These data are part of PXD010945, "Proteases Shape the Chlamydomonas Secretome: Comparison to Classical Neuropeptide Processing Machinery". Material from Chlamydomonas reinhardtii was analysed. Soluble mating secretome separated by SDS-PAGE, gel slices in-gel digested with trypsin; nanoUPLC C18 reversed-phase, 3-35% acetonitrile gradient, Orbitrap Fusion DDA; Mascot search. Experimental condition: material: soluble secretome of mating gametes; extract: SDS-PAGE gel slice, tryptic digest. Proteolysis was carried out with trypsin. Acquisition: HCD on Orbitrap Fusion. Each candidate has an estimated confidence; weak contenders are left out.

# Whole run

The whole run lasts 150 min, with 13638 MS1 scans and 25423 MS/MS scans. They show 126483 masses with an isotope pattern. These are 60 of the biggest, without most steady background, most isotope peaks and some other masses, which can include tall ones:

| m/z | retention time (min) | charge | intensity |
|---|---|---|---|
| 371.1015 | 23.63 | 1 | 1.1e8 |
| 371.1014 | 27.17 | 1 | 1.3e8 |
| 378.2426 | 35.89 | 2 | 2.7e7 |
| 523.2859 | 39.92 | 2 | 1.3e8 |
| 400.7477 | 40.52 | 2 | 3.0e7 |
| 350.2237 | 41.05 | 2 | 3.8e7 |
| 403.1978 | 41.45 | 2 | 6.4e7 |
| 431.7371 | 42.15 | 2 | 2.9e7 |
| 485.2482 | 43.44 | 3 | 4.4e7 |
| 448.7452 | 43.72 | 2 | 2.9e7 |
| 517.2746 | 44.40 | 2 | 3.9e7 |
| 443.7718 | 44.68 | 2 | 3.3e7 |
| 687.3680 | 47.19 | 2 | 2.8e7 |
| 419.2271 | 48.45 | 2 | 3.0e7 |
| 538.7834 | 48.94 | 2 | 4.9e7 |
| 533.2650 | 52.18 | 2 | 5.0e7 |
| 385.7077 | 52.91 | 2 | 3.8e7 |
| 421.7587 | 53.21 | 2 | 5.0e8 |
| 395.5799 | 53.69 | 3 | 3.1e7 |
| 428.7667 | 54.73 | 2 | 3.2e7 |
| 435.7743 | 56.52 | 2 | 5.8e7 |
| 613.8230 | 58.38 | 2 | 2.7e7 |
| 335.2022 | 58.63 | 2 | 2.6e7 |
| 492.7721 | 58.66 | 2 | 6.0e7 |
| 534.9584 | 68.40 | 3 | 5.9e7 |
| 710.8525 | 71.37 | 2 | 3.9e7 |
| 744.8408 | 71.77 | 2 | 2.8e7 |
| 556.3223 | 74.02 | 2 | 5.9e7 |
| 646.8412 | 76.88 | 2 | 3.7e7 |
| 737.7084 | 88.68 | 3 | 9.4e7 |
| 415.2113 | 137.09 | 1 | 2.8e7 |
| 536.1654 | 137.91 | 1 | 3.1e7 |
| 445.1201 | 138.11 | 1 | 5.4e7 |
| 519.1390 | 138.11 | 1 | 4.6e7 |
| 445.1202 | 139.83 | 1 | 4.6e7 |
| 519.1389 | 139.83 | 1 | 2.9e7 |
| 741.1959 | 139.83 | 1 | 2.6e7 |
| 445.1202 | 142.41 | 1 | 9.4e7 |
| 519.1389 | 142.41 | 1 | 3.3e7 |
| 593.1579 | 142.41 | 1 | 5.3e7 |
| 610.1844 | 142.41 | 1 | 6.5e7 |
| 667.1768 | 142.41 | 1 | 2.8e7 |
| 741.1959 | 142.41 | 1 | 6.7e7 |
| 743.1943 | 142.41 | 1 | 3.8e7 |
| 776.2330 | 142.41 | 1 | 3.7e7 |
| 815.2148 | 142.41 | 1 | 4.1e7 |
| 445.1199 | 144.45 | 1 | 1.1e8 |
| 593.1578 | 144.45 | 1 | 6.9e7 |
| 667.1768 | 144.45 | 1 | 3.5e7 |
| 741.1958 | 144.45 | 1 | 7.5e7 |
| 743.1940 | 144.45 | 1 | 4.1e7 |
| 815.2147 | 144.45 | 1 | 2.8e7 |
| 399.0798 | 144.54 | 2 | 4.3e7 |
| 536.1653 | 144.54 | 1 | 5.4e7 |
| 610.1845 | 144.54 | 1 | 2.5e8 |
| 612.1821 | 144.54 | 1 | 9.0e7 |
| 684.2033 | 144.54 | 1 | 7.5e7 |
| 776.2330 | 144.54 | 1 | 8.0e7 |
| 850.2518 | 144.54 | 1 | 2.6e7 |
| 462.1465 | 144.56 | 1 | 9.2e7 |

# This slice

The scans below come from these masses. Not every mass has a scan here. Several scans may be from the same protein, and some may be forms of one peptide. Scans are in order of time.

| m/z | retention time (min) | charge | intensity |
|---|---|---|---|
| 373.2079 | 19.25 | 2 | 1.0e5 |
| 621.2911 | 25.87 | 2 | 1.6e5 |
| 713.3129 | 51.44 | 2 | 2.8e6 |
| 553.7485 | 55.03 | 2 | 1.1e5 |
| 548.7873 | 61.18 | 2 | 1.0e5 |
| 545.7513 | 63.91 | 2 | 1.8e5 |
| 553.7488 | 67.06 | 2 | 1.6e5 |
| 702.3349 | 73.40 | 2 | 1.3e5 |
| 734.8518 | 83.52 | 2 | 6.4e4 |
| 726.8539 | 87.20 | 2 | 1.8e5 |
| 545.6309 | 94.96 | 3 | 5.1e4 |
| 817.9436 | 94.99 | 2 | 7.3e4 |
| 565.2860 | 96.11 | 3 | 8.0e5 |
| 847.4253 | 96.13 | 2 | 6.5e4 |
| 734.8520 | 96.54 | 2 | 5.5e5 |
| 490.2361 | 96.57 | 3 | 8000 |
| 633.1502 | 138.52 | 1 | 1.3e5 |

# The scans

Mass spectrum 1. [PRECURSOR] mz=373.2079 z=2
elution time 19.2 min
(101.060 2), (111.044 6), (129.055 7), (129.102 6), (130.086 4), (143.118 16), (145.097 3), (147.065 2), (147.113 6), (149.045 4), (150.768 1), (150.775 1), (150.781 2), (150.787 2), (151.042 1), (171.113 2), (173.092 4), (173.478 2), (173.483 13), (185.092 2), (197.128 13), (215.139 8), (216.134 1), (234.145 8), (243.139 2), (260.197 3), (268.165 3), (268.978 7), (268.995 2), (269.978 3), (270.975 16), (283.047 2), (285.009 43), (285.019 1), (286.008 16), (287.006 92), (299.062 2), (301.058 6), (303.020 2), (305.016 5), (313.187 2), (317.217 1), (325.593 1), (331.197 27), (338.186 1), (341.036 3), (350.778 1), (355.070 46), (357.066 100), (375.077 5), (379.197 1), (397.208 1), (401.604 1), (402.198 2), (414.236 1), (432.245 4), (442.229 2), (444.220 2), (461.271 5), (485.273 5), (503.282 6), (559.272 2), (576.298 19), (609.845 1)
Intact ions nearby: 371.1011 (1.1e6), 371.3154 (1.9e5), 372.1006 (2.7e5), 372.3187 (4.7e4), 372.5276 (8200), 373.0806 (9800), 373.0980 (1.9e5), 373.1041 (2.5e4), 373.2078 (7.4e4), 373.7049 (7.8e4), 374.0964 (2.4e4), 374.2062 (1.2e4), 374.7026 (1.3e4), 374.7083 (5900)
Marked peaks: y1 +K 147.113 | y2 +S 234.145 | y3 +P 331.197 | y4 +T 432.245 | y5 +A 503.282 | y1-H2O 129.102 | y1-NH3 130.086 | y2-H2O 216.134 | y3-H2O 313.187 | y4-H2O 414.236 | y5-H2O 485.273 | y5-H2O++ 243.139 | b4-H2O 397.208 | a2 215.139
Likeliest peptide: ELATPSK
Confidence: 0.90
Protein: diaminopimelate decarboxylase (CHLRE_01g050100v5, A8HNC0)

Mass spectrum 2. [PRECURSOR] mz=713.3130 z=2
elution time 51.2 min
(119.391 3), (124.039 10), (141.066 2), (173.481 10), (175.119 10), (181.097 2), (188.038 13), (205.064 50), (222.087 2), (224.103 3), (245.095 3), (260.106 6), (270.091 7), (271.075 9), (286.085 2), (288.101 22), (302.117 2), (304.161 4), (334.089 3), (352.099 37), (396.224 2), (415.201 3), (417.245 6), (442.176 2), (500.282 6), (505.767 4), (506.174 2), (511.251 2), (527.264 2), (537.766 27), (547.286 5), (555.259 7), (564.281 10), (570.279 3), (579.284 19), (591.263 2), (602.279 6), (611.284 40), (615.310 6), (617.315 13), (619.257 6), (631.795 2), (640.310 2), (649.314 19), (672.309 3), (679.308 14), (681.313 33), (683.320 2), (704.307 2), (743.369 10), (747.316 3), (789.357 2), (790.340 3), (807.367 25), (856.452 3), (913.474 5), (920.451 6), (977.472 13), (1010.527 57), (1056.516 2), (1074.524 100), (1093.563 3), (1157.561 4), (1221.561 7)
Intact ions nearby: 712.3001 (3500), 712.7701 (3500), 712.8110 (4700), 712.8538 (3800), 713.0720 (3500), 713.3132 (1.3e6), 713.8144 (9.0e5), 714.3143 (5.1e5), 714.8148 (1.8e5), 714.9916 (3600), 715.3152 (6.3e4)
Marked peaks: y1 +R 175.119 | y2 +E 304.161 | y3 +L 417.245 | y4 +M[+15.9949] 564.281 | y5 +D 679.308 | y6 +Q 807.367 | y7 +I 920.451 | y8 +G 977.472 | y9 +P 1074.524 | y9++ 537.766 | b3 +GMM[+31.9898] 352.099 | b5 +PG 506.174 | b6 +I 619.257 | b7 +Q 747.316 | y4-CH4SO 500.282 | y5-CH4SO 615.310 | y6-CH4SO 743.369 | y6-H2O 789.357 | y6-NH3 790.340 | y7-CH4SO 856.452 | y8-CH4SO 913.474 | y9-CH4SO 1010.527 | y9-H2O 1056.516 | y9-CH4SO++ 505.767 | b3-H2O 334.089 | a6 591.263 | parent-CH4SO++ 681.313 | parent-H2O++ 704.307 | int. PGIQ 396.224 | int. PGIQD 511.251
Likeliest peptide: GMM[+31.9898]PGIQDM[+15.9949]LER
Confidence: 0.80
Next best: GM[+31.9898]MPGIQDM[+15.9949]LER (prob. 0.10)
Protein: Ferredoxin--NADP reductase, chloroplastic (PETH, P53991)

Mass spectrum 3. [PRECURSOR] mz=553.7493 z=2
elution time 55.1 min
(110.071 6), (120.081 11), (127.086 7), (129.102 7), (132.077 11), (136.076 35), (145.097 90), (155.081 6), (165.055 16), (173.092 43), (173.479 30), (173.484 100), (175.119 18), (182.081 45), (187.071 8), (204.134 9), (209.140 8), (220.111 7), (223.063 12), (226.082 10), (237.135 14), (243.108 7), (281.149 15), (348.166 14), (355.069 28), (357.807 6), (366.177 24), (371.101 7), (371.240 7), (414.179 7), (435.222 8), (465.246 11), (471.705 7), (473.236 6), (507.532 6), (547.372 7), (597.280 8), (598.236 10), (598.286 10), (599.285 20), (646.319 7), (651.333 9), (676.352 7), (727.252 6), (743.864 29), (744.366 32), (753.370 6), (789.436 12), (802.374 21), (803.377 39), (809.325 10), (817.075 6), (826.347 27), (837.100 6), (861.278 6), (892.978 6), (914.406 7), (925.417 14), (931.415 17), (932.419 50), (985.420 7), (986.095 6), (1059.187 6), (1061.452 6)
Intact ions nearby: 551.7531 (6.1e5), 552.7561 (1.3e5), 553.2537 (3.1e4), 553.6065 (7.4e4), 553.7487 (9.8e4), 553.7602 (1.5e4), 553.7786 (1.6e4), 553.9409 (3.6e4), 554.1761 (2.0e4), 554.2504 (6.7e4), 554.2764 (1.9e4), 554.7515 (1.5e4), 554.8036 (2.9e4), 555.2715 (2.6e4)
Marked peaks: y1 +Y 182.081 | y2 +V 281.149 | y5 +HVE 646.319 | b2 +NQ 243.108 | b4 +W[+31.9898]H 598.236 | b6 +VE 826.347 | b7 +V 925.417 | b2-NH3 226.082 | b6-NH3 809.325 | imm(H) 110.071 | imm(Y) 136.076
Likeliest peptide: NQW[+31.9898]HVEVY
Confidence: 0.90
Protein: Ferredoxin--NADP reductase, chloroplastic (PETH, P53991)

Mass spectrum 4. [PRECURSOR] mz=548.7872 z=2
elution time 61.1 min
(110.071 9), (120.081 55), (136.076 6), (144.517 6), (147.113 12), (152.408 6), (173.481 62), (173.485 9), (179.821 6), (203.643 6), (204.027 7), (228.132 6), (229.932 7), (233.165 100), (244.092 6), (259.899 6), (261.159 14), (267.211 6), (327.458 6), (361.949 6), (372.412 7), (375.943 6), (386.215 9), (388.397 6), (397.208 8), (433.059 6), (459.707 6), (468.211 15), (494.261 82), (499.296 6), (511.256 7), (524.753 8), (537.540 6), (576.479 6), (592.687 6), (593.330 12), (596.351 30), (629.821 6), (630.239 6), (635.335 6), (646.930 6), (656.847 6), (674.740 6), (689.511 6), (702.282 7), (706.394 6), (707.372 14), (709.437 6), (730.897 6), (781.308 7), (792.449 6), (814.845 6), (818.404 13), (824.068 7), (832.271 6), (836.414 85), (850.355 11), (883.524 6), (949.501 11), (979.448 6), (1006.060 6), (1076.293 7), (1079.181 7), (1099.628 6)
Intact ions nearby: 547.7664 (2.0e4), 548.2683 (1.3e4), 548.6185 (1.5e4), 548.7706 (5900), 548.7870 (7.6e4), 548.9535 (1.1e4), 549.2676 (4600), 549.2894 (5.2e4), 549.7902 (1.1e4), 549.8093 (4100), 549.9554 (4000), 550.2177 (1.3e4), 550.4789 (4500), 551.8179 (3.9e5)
Marked peaks: y1 +K 147.113 | y3 +SY 397.208 | y4 +P 494.261 | y5 +V 593.330 | y6 +N 707.372 | y7 +E 836.414 | y8 +I 949.501 | b2 +FI 261.159 | y7-H2O 818.404 | a2 233.165 | int. EN 244.092 | imm(F) 120.081 | imm(Y) 136.076
Likeliest peptide: FIENVPSYK
Confidence: 0.99
Protein: Ferredoxin--NADP reductase, chloroplastic (PETH, P53991)

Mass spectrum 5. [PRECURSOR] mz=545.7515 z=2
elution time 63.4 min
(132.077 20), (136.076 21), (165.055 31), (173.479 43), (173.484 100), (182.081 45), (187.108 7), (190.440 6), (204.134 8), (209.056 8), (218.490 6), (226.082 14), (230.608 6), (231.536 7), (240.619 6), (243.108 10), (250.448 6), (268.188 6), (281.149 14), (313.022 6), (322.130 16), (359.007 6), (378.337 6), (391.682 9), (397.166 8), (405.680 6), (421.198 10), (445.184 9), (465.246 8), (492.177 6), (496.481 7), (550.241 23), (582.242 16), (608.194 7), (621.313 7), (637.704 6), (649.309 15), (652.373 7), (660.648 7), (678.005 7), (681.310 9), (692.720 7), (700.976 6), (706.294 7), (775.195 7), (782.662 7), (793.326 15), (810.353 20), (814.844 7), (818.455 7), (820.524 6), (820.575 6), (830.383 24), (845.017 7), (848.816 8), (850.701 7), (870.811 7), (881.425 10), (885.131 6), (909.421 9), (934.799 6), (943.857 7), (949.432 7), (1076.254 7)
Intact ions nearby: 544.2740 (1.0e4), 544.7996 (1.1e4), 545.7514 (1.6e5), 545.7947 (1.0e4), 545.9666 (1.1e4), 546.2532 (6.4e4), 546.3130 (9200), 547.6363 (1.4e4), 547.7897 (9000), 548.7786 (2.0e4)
Relative to scan 3, this peptide measures about 16.00 Da lighter. Recurring here: scan 3's b2, y1 and y2. Moved by the same mass: scan 3's b4 to 582.242, b6 to 810.353, b7 to 909.421.
Marked peaks: y1 +Y 182.081 | y2 +V 281.149 | b2 +NQ 243.108 | b3 +W[+15.9949] 445.184 | b4 +H 582.242 | b5 +V 681.310 | b6 +E 810.353 | b6++ 405.680 | b7 +V 909.421 | y6-H2O 830.383 | b2-NH3 226.082 | b6-NH3 793.326 | b6-NH3++ 397.166 | a7 881.425 | int. HVEV 465.246 | imm(Y) 136.076
Likeliest peptide: NQW[+15.9949]HVEVY
Confidence: 0.75
Protein: Ferredoxin--NADP reductase, chloroplastic (PETH, P53991), if the peptide is right

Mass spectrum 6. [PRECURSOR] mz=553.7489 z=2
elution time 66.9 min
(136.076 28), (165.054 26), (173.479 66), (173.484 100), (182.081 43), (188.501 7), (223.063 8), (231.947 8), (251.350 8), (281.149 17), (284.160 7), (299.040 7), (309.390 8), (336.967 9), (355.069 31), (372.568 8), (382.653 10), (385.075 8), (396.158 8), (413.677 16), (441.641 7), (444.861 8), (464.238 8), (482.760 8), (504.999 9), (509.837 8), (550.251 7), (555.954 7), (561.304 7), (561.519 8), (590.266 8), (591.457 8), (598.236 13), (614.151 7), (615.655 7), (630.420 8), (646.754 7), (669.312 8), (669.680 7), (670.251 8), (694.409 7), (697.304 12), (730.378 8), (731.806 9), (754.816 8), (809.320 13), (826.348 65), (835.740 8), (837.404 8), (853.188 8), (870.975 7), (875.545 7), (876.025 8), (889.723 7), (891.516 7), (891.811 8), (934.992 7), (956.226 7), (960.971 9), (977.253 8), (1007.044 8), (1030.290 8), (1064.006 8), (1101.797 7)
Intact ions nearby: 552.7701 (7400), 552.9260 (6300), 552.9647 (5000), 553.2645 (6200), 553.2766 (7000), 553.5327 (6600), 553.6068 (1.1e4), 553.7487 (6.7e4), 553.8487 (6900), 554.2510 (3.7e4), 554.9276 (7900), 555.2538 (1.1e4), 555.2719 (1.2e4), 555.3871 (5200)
Same precursor as scan 3, but 12 min later. Recurring here: that scan's b4, b6, y1 and y2.
Marked peaks: y1 +Y 182.081 | y2 +V 281.149 | b4 598.236 | b5 +V 697.304 | b6 +E 826.348 | b6++ 413.677 | b6-NH3 809.320 | a5 669.312 | imm(Y) 136.076
Likeliest peptide: NQW[+31.9898]HVEVY
Confidence: 0.85
Protein: Ferredoxin--NADP reductase, chloroplastic (PETH, P53991)

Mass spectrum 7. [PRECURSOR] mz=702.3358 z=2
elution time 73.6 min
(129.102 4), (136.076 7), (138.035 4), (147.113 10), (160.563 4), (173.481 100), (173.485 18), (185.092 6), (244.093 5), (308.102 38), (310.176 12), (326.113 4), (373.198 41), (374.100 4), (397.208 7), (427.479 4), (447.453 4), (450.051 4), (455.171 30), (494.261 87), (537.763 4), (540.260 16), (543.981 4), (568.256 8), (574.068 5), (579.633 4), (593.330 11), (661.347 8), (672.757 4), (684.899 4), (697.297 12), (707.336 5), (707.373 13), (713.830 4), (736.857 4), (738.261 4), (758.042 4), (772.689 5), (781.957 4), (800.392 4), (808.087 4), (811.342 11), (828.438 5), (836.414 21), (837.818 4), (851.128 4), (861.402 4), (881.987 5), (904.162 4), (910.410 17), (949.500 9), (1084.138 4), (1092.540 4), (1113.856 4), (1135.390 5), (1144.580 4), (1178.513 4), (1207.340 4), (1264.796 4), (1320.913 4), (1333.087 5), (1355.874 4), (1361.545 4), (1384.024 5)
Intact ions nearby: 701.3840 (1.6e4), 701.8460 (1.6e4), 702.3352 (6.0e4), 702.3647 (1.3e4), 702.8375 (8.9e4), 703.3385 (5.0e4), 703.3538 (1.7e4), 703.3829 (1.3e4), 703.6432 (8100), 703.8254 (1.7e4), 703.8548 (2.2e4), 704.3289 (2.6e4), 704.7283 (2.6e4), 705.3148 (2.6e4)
Against scan 4, the neutral mass is about 307.10 Da heavier. Shared peaks include scan 4's y1, y3, y4, y5, y6, y7 and y8. Moved by the same mass: scan 4's b2 to 568.256 (b4 here).
Marked peaks: y1 +K 147.113 | y2 +Y 310.176 | y3 +S 397.208 | y4 +P 494.261 | y5 +V 593.330 | y6 +N 707.373 | y7 +E 836.414 | y8 +I 949.500 | b2 +RC[+47.9847] 308.102 | b3 +F 455.171 | b4 +I 568.256 | b5 +E 697.297 | b6 +N 811.342 | b7 +V 910.410 | y1-H2O 129.102 | a4 540.260 | int. PS 185.092 | int. EN 244.093 | imm(Y) 136.076
Likeliest peptide: RC[+47.9847]FIENVPSYK
Confidence: 0.85
Protein: Ferredoxin--NADP reductase, chloroplastic (PETH, P53991)

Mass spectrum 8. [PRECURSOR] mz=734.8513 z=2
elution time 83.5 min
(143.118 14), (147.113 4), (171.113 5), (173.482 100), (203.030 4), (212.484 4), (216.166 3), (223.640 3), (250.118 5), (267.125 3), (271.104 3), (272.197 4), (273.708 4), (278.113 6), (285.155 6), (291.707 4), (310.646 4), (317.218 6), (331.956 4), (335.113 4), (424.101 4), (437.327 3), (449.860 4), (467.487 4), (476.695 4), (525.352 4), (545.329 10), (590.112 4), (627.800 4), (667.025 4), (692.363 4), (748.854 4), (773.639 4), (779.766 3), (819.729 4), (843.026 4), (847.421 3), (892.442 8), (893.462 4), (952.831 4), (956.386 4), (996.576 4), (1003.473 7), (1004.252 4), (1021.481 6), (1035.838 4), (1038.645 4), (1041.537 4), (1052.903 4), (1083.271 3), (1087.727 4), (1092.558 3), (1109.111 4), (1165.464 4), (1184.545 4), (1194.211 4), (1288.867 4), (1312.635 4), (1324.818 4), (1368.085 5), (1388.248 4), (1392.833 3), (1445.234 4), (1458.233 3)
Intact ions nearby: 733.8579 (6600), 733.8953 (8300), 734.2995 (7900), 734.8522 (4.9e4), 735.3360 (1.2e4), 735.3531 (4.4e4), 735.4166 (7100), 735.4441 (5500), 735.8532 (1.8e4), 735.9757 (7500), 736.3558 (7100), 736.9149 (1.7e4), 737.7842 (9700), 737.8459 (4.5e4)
Marked peaks: y1 +K 147.113 | y3 +GL 317.218 | y5 +VE 545.329 | y7 +EW[+31.9898] 892.442 | y8 +E 1021.481 | y9 +Y 1184.545 | b2 +GL 171.113 | b3 +N 285.155 | y8-H2O 1003.473 | a2 143.118
Likeliest peptide: GLNYEEW[+31.9898]VEGLK
Confidence: 0.90
Protein: Ferredoxin--NADP reductase, chloroplastic (PETH, P53991)

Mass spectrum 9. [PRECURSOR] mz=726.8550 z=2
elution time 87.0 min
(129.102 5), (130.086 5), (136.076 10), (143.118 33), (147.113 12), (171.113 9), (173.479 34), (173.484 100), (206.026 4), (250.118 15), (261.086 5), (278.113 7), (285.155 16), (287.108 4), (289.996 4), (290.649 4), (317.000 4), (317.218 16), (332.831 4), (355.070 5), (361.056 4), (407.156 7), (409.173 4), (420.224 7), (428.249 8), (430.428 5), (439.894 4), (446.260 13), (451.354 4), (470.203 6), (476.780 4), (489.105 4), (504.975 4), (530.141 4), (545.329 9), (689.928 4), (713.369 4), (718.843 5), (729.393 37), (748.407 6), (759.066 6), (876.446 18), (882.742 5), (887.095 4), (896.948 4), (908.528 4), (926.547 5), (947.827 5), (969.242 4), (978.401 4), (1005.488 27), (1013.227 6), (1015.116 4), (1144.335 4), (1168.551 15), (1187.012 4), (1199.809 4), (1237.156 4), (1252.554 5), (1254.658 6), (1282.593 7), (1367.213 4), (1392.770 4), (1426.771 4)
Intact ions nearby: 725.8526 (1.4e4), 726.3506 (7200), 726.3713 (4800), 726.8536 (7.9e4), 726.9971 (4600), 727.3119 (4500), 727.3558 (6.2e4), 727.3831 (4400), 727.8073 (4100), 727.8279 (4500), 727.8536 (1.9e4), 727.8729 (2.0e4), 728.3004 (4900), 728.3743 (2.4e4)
Compared with scan 8, the neutral mass is about 15.99 Da lighter. Shared peaks include scan 8's b2, b3, y1, y3 and y5. Moved by the same mass: scan 8's y7 to 876.446, y8 to 1005.488, y9 to 1168.551.
Marked peaks: y1 +K 147.113 | y3 +GL 317.218 | y4 +E 446.260 | y5 +V 545.329 | y7 +EW[+15.9949] 876.446 | y8 +E 1005.488 | y9 +Y 1168.551 | y10 +N 1282.593 | b2 +GL 171.113 | b3 +N 285.155 | y1-H2O 129.102 | y1-NH3 130.086 | y4-H2O 428.249 | y6-H2O 729.393 | a2 143.118 | int. NYE 407.156 | imm(Y) 136.076
Likeliest peptide: GLNYEEW[+15.9949]VEGLK
Confidence: 0.75
Protein: Ferredoxin--NADP reductase, chloroplastic (PETH, P53991), if the peptide is right

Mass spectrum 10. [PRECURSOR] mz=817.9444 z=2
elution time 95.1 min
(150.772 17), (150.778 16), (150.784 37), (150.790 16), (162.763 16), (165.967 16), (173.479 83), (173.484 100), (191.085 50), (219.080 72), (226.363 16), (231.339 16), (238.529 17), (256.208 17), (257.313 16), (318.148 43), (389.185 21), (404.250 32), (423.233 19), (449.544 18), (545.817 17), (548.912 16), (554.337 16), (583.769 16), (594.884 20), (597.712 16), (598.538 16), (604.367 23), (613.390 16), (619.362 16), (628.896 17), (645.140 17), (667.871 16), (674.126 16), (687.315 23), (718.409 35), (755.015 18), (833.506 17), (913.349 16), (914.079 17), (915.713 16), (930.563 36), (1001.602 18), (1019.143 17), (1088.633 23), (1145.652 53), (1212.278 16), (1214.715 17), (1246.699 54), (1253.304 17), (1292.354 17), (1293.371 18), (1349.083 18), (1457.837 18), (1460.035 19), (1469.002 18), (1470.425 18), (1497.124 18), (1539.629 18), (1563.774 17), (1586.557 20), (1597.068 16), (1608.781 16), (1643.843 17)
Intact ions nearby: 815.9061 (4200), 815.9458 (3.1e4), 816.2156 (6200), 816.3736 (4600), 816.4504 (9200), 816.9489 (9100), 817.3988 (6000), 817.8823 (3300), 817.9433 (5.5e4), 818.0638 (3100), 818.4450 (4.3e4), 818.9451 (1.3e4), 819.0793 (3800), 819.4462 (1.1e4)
Marked peaks: y4 404.250 | y6 +TV 604.367 | y7 +N 718.409 | y9 +LV 930.563 | y10 +A 1001.602 | y11 +S 1088.633 | y12 +G 1145.652 | y13 +T 1246.699 | b2 +SM 219.080 | b3 +V 318.148 | b4 +A 389.185 | b8-H2O 687.315 | a2 191.085
Likeliest peptide: SMVATGSALVNTVTGVK
Confidence: 0.99
Protein: diaminopimelate decarboxylase (CHLRE_01g050100v5, A8HNC0)

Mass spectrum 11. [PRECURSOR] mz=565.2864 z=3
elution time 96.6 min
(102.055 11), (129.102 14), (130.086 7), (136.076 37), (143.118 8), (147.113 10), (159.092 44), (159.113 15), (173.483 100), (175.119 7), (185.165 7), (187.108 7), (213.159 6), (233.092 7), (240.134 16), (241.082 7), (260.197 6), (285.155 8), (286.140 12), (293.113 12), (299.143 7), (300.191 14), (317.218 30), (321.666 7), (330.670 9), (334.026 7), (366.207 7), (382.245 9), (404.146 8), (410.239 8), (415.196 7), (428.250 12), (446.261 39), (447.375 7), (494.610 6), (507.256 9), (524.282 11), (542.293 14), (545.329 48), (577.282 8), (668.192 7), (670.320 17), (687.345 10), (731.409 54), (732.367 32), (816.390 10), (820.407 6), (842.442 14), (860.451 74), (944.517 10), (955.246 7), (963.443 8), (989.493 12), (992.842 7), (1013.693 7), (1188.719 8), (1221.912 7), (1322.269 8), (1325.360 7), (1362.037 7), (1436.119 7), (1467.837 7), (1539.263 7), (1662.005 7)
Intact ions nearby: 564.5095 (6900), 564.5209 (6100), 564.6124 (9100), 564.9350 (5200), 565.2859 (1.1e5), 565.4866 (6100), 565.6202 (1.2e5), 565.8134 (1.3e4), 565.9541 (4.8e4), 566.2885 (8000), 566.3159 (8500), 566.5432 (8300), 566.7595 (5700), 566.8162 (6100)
Compared with scan 8, the neutral mass is about 225.15 Da heavier. Recurring here: scan 8's y1, y3 and y5.
Marked peaks: y1 +K 147.113 | y2 +L 260.197 | y3 +G 317.218 | y3++ 159.113 | y4 +E 446.261 | y5 +V 545.329 | y6 +W 731.409 | y6++ 366.207 | y7 +E 860.451 | y8 +E 989.493 | b4 428.250 | b5 +N 542.293 | b8 +YEE 963.443 | y1-H2O 129.102 | y1-NH3 130.086 | y3-NH3 300.191 | y7-H2O 842.442 | b2-H2O 240.134 | b4-H2O 410.239 | b5-H2O 524.282 | b6-H2O 687.345 | b7-H2O 816.390 | a1 102.055 | int. GLN 285.155 | int. VEG 286.140 | int. YE 293.113 | int. EWV 415.196 | imm(Y) 136.076 | imm(W) 159.092
Likeliest peptide: EKGLNYEEWVEGLK
Confidence: 0.99
Protein: Ferredoxin--NADP reductase, chloroplastic (PETH, P53991)

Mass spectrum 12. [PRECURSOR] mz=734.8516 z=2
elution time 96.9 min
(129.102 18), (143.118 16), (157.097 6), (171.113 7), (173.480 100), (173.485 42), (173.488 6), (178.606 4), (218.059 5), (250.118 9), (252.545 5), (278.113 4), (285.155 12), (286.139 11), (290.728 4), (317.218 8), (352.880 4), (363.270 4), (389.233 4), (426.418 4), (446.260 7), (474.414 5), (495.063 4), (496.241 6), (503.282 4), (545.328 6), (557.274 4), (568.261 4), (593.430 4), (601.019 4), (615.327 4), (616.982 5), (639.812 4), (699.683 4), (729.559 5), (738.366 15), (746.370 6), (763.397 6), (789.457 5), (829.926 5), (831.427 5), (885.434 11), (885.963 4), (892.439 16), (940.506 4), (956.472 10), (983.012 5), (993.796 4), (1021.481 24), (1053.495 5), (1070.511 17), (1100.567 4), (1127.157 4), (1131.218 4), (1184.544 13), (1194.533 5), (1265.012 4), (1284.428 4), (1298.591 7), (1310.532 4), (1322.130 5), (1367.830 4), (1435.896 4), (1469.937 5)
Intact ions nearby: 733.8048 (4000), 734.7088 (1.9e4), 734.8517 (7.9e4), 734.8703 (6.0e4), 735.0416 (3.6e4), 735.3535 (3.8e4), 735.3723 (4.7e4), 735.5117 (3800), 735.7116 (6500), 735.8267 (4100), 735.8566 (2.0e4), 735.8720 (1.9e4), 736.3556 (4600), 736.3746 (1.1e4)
The same precursor as scan 8, but 13 min later. The peaks in common include scan 8's b2, b3, y3, y5, y7, y8 and y9.
Marked peaks: y3 +GLK 317.218 | y4 +E 446.260 | y5 +V 545.328 | y6 +W[+31.9898] 763.397 | y7 +E 892.439 | y8 +E 1021.481 | y9 +Y 1184.544 | y10 +N 1298.591 | b2 +GL 171.113 | b3 +N 285.155 | y1-H2O 129.102 | y6-NH3 746.370 | a2 143.118 | int. VEG 286.139
Likeliest peptide: GLNYEEW[+31.9898]VEGLK
Confidence: 0.90
Protein: Ferredoxin--NADP reductase, chloroplastic (PETH, P53991)

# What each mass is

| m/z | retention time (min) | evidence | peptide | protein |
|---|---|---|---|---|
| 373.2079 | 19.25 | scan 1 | ELATPSK | diaminopimelate decarboxylase (A8HNC0) |
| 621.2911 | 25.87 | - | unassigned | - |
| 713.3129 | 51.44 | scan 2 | GMM[+31.9898]PGIQDM[+15.9949]LER (site uncertain) | PETH |
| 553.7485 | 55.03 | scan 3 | NQW[+31.9898]HVEVY | PETH |
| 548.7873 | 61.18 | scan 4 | FIENVPSYK | PETH |
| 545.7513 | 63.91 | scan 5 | NQW[+15.9949]HVEVY (uncertain) | PETH, if the peptide is right |
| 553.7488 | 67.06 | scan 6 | NQW[+31.9898]HVEVY | PETH |
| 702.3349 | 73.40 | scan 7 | RC[+47.9847]FIENVPSYK | PETH |
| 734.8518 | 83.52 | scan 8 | GLNYEEW[+31.9898]VEGLK | PETH |
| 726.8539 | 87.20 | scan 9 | GLNYEEW[+15.9949]VEGLK (uncertain) | PETH, if the peptide is right |
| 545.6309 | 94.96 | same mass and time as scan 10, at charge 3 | SMVATGSALVNTVTGVK | diaminopimelate decarboxylase (A8HNC0) |
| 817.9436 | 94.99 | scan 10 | SMVATGSALVNTVTGVK | diaminopimelate decarboxylase (A8HNC0) |
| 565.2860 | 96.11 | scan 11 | EKGLNYEEWVEGLK | PETH |
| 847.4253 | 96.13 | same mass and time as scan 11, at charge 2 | EKGLNYEEWVEGLK | PETH |
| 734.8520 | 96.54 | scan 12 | GLNYEEW[+31.9898]VEGLK | PETH |
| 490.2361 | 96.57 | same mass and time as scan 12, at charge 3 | GLNYEEW[+31.9898]VEGLK | PETH |
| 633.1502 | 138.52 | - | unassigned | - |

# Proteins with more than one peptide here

- Scans 1 and 10: 2 peptides of diaminopimelate decarboxylase (CHLRE_01g050100v5, A8HNC0). These scans cover residues 336-352 and 412-418 of its 473 residues.
- Scans 2, 3, 4, 6, 7, 8, 11 and 12: 6 peptides of Ferredoxin--NADP reductase, chloroplastic (PETH, P53991). These scans cover residues 224-234, 316-327, 331-344 and 347-354 of its 354 residues. Scans 5 and 9 may belong here too.